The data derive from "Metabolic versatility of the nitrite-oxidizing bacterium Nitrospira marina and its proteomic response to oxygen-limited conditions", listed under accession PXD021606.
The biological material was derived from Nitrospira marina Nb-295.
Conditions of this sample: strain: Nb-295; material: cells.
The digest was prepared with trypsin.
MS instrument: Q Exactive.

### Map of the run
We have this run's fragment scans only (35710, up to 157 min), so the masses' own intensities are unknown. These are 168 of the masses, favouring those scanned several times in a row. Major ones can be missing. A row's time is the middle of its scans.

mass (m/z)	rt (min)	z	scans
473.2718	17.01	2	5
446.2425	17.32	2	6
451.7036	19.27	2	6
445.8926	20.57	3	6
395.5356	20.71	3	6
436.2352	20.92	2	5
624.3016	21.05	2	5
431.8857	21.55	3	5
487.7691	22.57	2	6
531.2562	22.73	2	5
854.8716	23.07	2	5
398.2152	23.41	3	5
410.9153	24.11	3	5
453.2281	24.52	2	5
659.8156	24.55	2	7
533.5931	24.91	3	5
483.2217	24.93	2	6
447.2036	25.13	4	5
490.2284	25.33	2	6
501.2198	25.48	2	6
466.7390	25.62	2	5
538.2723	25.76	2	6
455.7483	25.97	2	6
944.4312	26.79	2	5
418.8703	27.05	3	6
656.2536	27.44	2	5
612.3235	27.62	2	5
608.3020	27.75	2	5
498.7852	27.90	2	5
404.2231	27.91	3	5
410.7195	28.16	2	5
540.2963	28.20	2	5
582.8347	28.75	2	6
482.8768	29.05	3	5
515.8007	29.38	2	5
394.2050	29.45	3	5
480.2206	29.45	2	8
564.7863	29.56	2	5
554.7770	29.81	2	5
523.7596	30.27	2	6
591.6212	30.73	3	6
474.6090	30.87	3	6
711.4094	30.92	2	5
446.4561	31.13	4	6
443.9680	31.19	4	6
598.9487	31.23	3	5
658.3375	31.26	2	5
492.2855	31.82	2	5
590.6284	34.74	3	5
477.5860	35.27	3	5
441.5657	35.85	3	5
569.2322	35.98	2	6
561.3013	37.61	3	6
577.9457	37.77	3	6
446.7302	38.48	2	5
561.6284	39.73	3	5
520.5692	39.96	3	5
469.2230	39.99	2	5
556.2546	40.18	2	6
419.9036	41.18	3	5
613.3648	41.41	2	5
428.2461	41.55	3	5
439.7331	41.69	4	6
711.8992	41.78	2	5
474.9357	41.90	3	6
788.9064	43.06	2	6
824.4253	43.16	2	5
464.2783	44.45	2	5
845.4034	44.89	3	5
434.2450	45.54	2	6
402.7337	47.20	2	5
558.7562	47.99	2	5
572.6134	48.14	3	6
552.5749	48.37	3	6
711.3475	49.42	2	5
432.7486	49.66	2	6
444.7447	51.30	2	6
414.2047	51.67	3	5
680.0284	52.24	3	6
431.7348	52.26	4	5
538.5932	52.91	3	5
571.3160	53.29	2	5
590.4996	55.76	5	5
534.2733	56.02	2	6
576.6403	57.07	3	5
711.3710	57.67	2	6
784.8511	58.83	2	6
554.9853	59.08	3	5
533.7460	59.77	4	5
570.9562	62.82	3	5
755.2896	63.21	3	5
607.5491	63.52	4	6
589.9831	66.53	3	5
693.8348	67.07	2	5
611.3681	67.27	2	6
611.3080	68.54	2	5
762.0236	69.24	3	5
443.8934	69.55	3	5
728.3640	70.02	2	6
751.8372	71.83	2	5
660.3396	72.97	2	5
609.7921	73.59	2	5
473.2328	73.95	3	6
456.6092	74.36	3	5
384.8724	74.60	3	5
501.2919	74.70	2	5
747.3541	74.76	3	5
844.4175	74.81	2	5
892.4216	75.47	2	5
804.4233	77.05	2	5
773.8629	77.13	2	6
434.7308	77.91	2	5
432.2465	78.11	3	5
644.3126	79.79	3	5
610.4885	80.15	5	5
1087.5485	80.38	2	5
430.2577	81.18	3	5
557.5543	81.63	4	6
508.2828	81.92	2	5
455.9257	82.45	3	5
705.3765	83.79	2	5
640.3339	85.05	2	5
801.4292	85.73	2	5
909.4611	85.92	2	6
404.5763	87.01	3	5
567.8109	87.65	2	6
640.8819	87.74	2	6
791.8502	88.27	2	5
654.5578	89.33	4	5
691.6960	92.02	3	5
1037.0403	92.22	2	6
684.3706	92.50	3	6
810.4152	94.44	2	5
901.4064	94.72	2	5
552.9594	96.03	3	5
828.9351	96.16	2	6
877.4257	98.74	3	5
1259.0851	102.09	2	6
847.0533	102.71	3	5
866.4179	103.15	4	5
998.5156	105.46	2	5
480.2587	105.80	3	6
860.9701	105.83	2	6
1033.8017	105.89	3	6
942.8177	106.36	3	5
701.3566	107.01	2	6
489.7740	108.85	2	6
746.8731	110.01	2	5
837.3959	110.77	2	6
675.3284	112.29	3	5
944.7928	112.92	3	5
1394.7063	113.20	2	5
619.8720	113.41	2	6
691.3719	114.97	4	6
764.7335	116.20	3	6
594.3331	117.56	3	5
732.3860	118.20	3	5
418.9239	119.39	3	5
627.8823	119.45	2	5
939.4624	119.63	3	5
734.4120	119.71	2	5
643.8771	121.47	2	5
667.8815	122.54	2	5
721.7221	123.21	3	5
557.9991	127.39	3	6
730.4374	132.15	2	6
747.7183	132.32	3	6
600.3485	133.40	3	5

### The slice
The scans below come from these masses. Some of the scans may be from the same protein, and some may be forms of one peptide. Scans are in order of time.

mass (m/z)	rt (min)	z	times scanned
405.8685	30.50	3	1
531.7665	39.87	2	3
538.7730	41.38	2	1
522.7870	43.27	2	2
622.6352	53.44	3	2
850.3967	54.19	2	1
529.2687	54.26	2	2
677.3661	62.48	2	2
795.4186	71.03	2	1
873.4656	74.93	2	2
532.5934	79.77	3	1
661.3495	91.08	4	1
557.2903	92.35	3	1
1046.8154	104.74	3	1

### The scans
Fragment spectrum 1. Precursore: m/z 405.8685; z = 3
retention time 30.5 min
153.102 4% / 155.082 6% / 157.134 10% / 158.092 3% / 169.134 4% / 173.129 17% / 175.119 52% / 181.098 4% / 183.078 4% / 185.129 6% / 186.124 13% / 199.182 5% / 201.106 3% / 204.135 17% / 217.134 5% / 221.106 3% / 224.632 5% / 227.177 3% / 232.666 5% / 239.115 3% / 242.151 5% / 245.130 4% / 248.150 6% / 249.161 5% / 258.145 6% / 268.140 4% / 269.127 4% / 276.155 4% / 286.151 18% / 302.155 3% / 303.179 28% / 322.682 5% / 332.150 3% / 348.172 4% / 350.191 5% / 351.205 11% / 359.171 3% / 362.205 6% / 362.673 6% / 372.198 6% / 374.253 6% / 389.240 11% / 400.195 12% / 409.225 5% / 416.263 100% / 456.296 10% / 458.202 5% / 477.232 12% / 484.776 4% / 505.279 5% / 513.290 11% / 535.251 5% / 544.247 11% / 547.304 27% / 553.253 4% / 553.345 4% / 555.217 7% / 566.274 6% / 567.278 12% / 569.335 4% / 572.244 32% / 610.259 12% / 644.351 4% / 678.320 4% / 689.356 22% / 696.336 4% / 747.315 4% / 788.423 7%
Peak labels:
  158.092 y(1)-NH3
  175.119 y(1)
  242.151 int(LQ)
  286.151 y(2)-NH3
  303.179 y(2)
  322.682 y(5)++
  400.195 p-NH3+++
  416.263 y(3)
  458.202 b(4)
  544.247 a(5)
  547.304 y(4)
  555.217 b(5)-NH3
  572.244 b(5)
  644.351 y(5)
Call: GDERNPMLQR
Confidence in the match: 0.99
From: Threonine--tRNA ligase (thrS, A0A0K2G831, Nitrospira moscoviensis)

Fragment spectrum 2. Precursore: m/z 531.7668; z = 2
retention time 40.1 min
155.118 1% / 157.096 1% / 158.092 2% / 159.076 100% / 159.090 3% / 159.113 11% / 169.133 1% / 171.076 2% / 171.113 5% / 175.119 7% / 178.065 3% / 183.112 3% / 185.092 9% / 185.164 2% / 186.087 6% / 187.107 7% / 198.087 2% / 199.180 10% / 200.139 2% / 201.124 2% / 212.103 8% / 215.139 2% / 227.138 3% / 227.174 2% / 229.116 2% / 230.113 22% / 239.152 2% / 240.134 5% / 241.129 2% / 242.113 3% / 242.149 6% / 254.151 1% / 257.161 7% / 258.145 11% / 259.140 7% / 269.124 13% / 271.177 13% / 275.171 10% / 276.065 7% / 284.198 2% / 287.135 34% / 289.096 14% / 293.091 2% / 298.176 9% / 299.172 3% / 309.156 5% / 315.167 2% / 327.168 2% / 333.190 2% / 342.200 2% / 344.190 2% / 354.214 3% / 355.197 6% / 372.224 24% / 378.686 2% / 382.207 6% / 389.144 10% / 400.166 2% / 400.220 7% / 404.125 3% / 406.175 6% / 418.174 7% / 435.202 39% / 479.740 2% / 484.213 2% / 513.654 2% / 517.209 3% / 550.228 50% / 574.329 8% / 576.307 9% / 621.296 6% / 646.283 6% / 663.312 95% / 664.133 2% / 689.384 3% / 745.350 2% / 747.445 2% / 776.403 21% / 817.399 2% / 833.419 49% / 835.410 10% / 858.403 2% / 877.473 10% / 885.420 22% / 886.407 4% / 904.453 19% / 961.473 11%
Peak labels:
  159.076 b(2)
  171.113 int(GI)
  186.087 int(GAG)
  199.180 int(IL-CO)
  201.124 int(LD-CO)
  212.103 b(3)-H2O
  227.174 int(IL)
  229.116 int(LD)
  230.113 b(3)
  242.149 int(AGI)
  257.161 y(2)-H2O
  258.145 y(2)-NH3
  259.140 a(4)
  269.124 b(4)-H2O
  275.171 y(2)
  276.065 int(DC(cam))
  284.198 int(GIL)
  287.135 b(4)
  289.096 int(C(cam)Q)
  299.172 int(GAGI)
  342.200 int(ILD)
  372.224 a(5)
  382.207 b(5)-H2O
  400.220 b(5)
  404.125 int(DC(cam)Q)
  418.174 y(3)-NH3
  435.202 y(3)
  517.209 int(LDC(cam)Q)
  550.228 y(4)
  646.283 y(5)-NH3
  663.312 y(5)
  776.403 y(6)
  833.419 y(7)
  904.453 y(8)
  961.473 y(9)
Call: TGAGILDC(cam)QK
Confidence in the match: 0.99
From: Elongation factor Ts (tsf, A0A0K2GC36, Nitrospira moscoviensis)

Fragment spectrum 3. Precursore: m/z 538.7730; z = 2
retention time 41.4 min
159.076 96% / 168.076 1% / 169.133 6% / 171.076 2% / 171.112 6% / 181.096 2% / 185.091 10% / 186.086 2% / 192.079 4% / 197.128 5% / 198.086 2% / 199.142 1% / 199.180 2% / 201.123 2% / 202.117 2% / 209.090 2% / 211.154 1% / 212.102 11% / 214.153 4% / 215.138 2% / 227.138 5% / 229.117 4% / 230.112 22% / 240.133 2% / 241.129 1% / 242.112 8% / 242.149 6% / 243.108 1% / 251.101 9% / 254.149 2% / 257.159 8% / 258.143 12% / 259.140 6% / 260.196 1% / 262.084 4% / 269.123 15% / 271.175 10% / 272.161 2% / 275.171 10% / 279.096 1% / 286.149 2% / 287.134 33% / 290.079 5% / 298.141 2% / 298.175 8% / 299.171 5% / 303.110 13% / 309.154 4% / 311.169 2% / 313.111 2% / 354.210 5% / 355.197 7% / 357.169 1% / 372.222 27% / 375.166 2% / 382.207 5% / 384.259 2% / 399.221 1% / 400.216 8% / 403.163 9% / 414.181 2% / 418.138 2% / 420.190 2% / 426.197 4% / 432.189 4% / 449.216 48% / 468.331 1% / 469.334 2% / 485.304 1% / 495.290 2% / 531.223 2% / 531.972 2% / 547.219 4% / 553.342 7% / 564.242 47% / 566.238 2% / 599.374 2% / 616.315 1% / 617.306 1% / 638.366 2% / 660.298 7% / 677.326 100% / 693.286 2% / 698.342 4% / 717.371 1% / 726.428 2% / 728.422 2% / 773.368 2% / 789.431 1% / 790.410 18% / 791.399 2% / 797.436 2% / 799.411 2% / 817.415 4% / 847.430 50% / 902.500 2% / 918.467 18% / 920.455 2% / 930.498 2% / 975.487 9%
Against scan 2, this peptide measures about 14.01 Da heavier. Recurring here: that scan's b(2), b(3), b(4), b(5) and y(2). Moved by the same mass: that scan's y(3) to 449.216, y(4) to 564.242, y(5) to 677.326, y(6) to 790.410, y(7) to 847.430.
Peak labels:
  159.076 b(2)
  171.112 int(GI)
  186.086 int(GAG)
  201.123 int(LD-CO)
  202.117 a(3)
  212.102 b(3)-H2O
  229.117 int(LD)
  230.112 b(3)
  242.149 int(AGI)
  257.159 y(2)-H2O
  258.143 y(2)-NH3
  259.140 a(4)
  262.084 int(DC(pam)-CO)
  269.123 b(4)-H2O
  275.171 y(2)
  287.134 b(4)
  290.079 int(DC(pam))
  299.171 int(GAGI)
  303.110 int(C(pam)Q)
  372.222 a(5)
  382.207 b(5)-H2O
  399.221 int(GILD)
  400.216 b(5)
  403.163 int(LDC(pam))
  418.138 int(DC(pam)Q)
  432.189 y(3)-NH3
  449.216 y(3)
  495.290 b(6)-H2O
  531.223 int(LDC(pam)Q)
  547.219 y(4)-NH3
  564.242 y(4)
  660.298 y(5)-NH3
  677.326 y(5)
  790.410 y(6)
  847.430 y(7)
  918.467 y(8)
  975.487 y(9)
Call: TGAGILDC(pam)QK
Confidence in the match: 0.90
From: Elongation factor Ts (tsf, A0A0K2GC36, Nitrospira moscoviensis)

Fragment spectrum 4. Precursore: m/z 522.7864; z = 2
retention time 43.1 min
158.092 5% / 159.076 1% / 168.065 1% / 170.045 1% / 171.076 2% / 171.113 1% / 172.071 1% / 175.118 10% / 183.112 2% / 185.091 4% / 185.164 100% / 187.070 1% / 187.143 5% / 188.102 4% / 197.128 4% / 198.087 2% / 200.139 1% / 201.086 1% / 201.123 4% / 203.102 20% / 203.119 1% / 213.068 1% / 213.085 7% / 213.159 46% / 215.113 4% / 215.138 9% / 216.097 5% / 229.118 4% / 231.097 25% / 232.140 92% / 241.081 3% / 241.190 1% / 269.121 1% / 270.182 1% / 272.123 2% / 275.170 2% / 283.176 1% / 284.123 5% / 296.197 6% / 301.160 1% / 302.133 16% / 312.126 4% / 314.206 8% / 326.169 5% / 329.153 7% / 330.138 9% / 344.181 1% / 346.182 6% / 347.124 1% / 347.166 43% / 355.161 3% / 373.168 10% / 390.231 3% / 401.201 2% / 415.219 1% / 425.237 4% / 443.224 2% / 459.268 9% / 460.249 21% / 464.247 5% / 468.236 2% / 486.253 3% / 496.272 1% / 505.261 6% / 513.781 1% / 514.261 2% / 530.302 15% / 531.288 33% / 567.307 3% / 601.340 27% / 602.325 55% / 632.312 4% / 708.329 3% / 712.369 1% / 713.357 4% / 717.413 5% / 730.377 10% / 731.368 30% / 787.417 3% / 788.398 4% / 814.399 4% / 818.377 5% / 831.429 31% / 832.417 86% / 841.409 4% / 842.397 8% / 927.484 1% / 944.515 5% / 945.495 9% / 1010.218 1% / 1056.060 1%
Peak labels:
  158.092 y(1)-NH3
  175.118 y(1)
  185.164 a(2)
  187.143 int(LT-CO)
  197.128 int(LT-H2O)
  201.086 int(EA)
  201.123 int(IN(deam)-CO)
  203.102 int(TE-CO)
  213.085 int(TE-H2O)
  213.159 b(2)
  215.113 y(2)-NH3
  215.138 int(LT)
  229.118 int(IN(deam))
  231.097 int(TE)
  232.140 y(2)
  272.123 int(EAA)
  284.123 int(TEA-H2O)
  296.197 b(3)-H2O
  302.133 int(TEA)
  314.206 b(3)
  326.169 int(LTE-H2O)
  329.153 y(3)-H2O
  330.138 y(3)-NH3
  344.181 int(LTE)
  347.166 y(3)
  373.168 int(TEAA)
  415.219 int(LTEA)
  425.237 b(4)-H2O
  443.224 y(4)-NH3
  460.249 y(4)
  464.247 y(9)-H2O++
  496.272 b(5)-H2O
  513.781 p-H2O++
  514.261 y(5)-NH3
  531.288 y(5)
  567.307 b(6)-H2O
  602.325 y(6)
  713.357 y(7)-H2O
  731.368 y(7)
  814.399 y(8)-H2O
  832.417 y(8)
  927.484 y(9)-H2O
  945.495 y(9)
Call: VLTEAAIN(deam)GR
Confidence in the match: 0.99
From: DNA-directed RNA polymerase subunit beta' (rpoC, D8PCU5, Nitrospira defluvii)

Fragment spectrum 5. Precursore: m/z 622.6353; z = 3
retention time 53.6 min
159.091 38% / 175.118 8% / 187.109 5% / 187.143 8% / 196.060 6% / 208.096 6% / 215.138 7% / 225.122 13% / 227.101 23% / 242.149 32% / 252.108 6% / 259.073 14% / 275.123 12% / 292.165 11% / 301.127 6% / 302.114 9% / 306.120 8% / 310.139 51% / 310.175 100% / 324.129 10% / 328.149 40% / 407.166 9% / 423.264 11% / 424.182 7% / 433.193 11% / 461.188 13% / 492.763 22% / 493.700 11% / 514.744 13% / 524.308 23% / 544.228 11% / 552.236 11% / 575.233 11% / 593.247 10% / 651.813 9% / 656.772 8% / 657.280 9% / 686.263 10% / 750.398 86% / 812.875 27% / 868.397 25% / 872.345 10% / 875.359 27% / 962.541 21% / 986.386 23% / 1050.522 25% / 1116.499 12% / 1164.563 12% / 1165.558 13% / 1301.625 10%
Peak labels: -
Call: unassigned

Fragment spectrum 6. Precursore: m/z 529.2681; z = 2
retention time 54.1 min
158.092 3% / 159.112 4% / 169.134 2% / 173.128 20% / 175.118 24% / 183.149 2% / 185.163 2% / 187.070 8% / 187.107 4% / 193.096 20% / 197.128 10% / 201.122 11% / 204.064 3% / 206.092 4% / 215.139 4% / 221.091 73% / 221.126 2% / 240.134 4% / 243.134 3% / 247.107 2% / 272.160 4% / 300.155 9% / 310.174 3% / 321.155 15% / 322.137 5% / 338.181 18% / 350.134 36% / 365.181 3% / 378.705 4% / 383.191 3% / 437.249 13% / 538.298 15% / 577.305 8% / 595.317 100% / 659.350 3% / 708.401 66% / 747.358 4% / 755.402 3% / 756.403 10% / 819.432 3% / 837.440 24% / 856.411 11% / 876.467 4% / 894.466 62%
Peak labels:
  158.092 y(1)-NH3
  173.128 int(TV-CO)
  175.118 y(1)
  187.070 int(GE)
  193.096 a(2)
  201.122 int(TV)
  215.139 int(EL-CO)
  221.091 b(2)
  243.134 int(EL)
  272.160 int(LGT)
  300.155 int(GEL)
  321.155 y(2)-NH3
  322.137 a(3)
  338.181 y(2)
  350.134 b(3)
  437.249 y(3)
  538.298 y(4)
  577.305 y(5)-H2O
  595.317 y(5)
  708.401 y(6)
  819.432 y(7)-H2O
  837.440 y(7)
  894.466 y(8)
Call: YGELGTVYR
Confidence in the match: 0.99
From: Threonine--tRNA ligase (thrS, A0A0K2G831, Nitrospira moscoviensis)

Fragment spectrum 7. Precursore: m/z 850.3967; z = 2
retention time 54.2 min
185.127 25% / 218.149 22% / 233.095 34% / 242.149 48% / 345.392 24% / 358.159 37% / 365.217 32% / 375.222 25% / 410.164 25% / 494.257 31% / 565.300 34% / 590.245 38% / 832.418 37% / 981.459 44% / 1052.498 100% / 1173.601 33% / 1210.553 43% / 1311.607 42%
Peak labels:
  185.127 b(2)
  218.149 y(2)
  242.149 b(3)
  365.217 y(3)
  565.300 y(5)
  981.459 y(9)
  1052.498 y(10)
  1210.553 y(12)
  1311.607 y(13)
Call: LAGM(ox)TGTADTEAGE(me)FAK
Confidence in the match: 0.65
Competing matches: LAGM(ox)TGTAD(me)TEAGEFAK (confidence 0.10); LAGM(ox)TGTADTE(me)AGEFAK (confidence 0.10)
Too few site-determining ions to place the modification firmly.
From: Protein translocase subunit SecA (secA, A0A0K2G7Q5, Nitrospira moscoviensis)

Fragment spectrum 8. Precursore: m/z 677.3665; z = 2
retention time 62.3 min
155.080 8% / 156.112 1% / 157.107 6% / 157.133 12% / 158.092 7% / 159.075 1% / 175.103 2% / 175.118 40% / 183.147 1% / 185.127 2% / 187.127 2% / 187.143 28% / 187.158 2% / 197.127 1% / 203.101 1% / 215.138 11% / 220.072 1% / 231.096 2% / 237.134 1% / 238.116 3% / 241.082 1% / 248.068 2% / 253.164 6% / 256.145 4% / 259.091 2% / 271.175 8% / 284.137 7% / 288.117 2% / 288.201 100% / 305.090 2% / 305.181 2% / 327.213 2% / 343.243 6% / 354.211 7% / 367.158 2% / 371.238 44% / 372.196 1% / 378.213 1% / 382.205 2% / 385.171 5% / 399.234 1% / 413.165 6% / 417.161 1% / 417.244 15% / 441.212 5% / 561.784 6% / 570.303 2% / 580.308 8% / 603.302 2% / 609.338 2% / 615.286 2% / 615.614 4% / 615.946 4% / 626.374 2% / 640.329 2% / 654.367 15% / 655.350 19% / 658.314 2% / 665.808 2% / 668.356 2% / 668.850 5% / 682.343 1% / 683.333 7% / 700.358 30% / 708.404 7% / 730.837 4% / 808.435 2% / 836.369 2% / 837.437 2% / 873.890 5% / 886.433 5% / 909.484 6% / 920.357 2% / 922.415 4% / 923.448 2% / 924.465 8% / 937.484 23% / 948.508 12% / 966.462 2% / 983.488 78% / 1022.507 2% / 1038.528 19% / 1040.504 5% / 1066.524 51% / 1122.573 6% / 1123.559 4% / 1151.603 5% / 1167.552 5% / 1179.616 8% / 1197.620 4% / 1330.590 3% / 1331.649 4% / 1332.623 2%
Peak labels: -
Call: unknown

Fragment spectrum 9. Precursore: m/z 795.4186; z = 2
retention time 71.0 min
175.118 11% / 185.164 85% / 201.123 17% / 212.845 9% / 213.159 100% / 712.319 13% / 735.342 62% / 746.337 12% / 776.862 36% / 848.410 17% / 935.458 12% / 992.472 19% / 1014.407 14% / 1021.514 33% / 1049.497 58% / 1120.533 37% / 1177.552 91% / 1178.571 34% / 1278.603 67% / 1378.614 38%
Peak labels:
  175.118 y(1)
  185.164 a(2)
  201.123 int(VT)
  213.159 b(2)
  735.342 y(6)
  935.458 y(8)
  992.472 y(9)
  1049.497 y(10)
  1120.533 y(11)
  1177.552 y(12)
  1278.603 y(13)
Call: VLVTGAGGSIGSE(me)LC(cam)R
Confidence in the match: 0.85
From: Polysaccharide biosynthesis protein CapD (capD2, D8PGK2, Nitrospira defluvii)

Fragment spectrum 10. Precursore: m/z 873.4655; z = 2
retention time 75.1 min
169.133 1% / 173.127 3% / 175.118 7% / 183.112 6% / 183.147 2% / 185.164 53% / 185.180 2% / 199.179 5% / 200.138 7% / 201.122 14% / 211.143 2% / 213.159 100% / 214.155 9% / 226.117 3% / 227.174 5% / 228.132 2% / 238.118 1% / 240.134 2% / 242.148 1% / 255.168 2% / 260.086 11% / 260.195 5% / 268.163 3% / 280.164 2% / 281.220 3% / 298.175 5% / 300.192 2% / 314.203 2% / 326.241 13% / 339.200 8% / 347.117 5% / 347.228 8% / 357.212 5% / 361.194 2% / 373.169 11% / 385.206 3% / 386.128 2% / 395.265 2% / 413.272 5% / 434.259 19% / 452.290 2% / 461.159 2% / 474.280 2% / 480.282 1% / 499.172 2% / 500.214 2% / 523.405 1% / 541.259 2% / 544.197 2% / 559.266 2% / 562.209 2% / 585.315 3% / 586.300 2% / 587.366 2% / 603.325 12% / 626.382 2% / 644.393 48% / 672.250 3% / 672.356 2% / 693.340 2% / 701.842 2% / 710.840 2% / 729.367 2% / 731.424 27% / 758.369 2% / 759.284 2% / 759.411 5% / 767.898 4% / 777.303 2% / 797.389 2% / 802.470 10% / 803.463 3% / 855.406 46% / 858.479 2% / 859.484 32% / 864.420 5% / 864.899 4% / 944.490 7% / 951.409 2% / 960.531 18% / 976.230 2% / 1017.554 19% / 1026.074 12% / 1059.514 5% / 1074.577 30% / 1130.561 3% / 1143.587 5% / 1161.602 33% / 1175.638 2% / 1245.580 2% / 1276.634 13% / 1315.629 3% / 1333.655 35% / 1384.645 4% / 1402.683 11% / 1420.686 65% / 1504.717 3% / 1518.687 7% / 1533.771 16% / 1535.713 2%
Peak labels:
  173.127 int(IS-CO)
  183.112 int(IS-H2O)
  183.147 int(PL-CO)
  185.164 a(2)
  199.179 int(LI-CO)
  201.122 int(IS)
  211.143 int(PL)
  213.159 b(2)
  227.174 int(LI)
  260.086 int(SGD)
  260.195 y(2)
  280.164 int(SPL-H2O)
  298.175 int(SPL)
  314.203 int(LIS)
  326.241 b(3)
  347.117 int(SGDS)
  347.228 y(3)
  373.169 int(ISGD)
  385.206 int(SPLS)
  395.265 b(4)-H2O
  413.272 b(4)
  434.259 y(4)
  452.290 b(5)-H2O
  585.315 b(6)
  626.382 y(6)-H2O
  644.393 y(6)
  672.356 b(7)
  701.842 y(16)-H2O++
  710.840 y(16)++
  729.367 b(8)
  731.424 y(7)
  802.470 y(8)
  859.484 y(9)
  960.531 y(10)
  1017.554 y(11)
  1074.577 y(12)
  1143.587 y(13)-H2O
  1161.602 y(13)
  1276.634 y(14)
  1315.629 y(15)-H2O
  1333.655 y(15)
  1402.683 y(16)-H2O
  1420.686 y(16)
  1533.771 y(17)
Call: VLISGDSGGTGASPLSSIK
Confidence in the match: 0.99
From: Glutamate synthase subunit GltB (gltB, A0ABM8RF61, Nitrospira defluvii)

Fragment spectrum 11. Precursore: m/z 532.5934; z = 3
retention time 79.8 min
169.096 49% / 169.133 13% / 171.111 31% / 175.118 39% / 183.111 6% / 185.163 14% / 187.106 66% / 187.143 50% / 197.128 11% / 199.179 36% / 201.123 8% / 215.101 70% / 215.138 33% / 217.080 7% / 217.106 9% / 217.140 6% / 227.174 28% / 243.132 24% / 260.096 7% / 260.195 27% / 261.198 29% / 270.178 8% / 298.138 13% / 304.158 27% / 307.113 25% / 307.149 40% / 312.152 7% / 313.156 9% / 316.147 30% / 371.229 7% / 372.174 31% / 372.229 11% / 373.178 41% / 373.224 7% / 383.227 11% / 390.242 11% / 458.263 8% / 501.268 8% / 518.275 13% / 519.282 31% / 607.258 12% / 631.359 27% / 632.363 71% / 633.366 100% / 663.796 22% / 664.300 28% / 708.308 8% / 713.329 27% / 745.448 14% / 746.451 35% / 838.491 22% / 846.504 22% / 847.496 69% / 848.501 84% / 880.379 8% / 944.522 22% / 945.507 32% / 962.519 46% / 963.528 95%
Peak labels:
  171.111 b(2)
  175.118 y(1)
  217.106 y(3)++
  270.178 b(3)
  304.158 y(2)
  607.258 y(11)++
  663.796 y(12)++
  664.300 y(12)++ isotope
  713.329 y(13)++
Call: AVVIVGEMGGDLEER plus a sodium ion in place of a proton (+21.982 Da), site not determined
Confidence in the match: 0.30
From: ATP citrate lyase, alpha subunit (aclA, A0A0K2G940, Nitrospira moscoviensis), if the peptide is right

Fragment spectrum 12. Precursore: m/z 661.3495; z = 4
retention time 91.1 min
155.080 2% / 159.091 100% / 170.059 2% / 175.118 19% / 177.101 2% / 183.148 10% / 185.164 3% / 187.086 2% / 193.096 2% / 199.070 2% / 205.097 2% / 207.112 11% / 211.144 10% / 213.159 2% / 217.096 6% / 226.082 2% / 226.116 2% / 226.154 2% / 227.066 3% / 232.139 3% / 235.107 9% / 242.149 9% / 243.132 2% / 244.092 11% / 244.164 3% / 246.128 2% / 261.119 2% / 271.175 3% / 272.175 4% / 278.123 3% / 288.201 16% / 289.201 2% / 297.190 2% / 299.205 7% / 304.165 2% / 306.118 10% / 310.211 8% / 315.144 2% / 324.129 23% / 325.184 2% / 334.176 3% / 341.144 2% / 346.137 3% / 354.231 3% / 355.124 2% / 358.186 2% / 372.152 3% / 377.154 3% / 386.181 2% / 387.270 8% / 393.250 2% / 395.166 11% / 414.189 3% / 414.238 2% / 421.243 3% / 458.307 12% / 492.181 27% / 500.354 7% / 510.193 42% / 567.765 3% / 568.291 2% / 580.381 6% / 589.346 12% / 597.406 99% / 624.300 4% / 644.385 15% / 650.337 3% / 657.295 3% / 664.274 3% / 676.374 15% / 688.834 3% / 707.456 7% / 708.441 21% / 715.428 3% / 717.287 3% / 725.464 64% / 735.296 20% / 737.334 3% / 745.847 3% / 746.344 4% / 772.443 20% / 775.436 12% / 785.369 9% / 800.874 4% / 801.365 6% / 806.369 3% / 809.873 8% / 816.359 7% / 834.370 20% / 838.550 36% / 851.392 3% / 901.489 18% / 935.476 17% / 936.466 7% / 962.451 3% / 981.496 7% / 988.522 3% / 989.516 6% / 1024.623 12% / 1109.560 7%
Peak labels:
  175.118 y(1)
  226.116 int(PGA)
  271.175 y(2)-NH3
  288.201 y(2)
  299.205 y(5)++
  310.211 int(PLV)
  325.184 int(PGAV)
  341.144 int(DPGA)
  387.270 y(3)
  500.354 y(4)
  580.381 y(5)-NH3
  597.406 y(5)
  708.441 y(6)-NH3
  725.464 y(6)
  838.550 y(7)
Call: EKDGYDPGAVTTGLQGDVIQPLVLR with an M+1 precursor
Confidence in the match: 0.85
From: Plastocyanin-like domain-containing protein (NITMOv2_3987, A0A0K2GHG1, Nitrospira moscoviensis)

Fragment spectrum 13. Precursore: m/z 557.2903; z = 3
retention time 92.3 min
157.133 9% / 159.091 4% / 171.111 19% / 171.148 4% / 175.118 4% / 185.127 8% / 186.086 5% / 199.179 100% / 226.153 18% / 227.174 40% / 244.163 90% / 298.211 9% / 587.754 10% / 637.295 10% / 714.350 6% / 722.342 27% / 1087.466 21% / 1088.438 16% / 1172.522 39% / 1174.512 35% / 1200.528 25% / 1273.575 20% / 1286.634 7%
Peak labels:
  157.133 int(IA-CO)
  171.111 int(AV)
  185.127 int(IA)
  199.179 a(2)
  226.153 y(2)-H2O
  227.174 b(2)
  244.163 y(2)
  298.211 b(3)
  587.754 y(10)++
  637.295 y(11)++
  722.342 y(13)++
  1087.466 y(9)
  1174.512 y(10)
  1273.575 y(11)
Call: LIAVVSGFC(cam)QESLPK and a sodium ion in place of a proton (+21.982 Da), position not fixed by the fragments
Confidence in the match: 0.40
From: a variant or close relative of ATP citrate lyase, alpha subunit (aclA, A0A0K2G940, Nitrospira moscoviensis), if the peptide is right

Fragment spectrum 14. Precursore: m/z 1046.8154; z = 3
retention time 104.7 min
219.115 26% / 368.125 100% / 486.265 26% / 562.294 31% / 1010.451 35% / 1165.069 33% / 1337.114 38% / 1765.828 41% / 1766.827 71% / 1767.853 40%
Peak labels:
  368.125 b(3)
  486.265 y(4)
  562.294 int(PDVHL)
  1765.828 y(15)
  1766.827 y(15) isotope
  1767.853 b(16)
Call: GYM(ox)VSEEPDVHLPLALC(cam)C(cam)DGFFVTHTK
Confidence in the match: 0.60
From: Pyruvate:ferredoxin oxidoreductase, alpha subunit (NSPZN2_10338, A0ABM8QEV7, Nitrospira defluvii), if the peptide is right

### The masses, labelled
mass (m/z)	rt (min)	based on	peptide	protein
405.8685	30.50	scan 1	GDERNPMLQR	thrS
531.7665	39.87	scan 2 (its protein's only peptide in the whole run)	TGAGILDC(cam)QK	tsf (rests on one peptide)
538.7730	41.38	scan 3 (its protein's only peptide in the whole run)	TGAGILDC(pam)QK	tsf (rests on one peptide)
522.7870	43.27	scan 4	VLTEAAIN(deam)GR	rpoC
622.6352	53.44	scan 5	unlabelled	-
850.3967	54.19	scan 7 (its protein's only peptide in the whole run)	LAGM(ox)TGTADTEAGE(me)FAK (site uncertain)	secA (rests on one peptide)
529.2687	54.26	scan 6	YGELGTVYR	thrS
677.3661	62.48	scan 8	unlabelled	-
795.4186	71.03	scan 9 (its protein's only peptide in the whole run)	VLVTGAGGSIGSE(me)LC(cam)R	capD2 (rests on one peptide)
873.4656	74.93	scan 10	VLISGDSGGTGASPLSSIK	gltB
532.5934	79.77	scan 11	AVVIVGEMGGDLEER, carrying a sodium ion in place of a proton (+21.982 Da) at an undetermined site (only a guess)	aclA, if the peptide is right
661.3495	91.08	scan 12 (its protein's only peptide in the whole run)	EKDGYDPGAVTTGLQGDVIQPLVLR with an M+1 precursor	Plastocyanin-like domain-containing protein (A0A0K2GHG1) (rests on one peptide)
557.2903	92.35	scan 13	LIAVVSGFC(cam)QESLPK, carrying a sodium ion in place of a proton (+21.982 Da) at an undetermined site (only a guess)	a variant or close relative of aclA, if the peptide is right
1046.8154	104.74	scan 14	GYM(ox)VSEEPDVHLPLALC(cam)C(cam)DGFFVTHTK (uncertain)	Pyruvate:ferredoxin oxidoreductase, alpha subunit (A0ABM8QEV7), if the peptide is right

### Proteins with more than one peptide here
- Scans 1 and 6: 2 peptides of Threonine--tRNA ligase (thrS, A0A0K2G831, Nitrospira moscoviensis). These scans cover residues 206-215 and 355-363 of its 643 residues.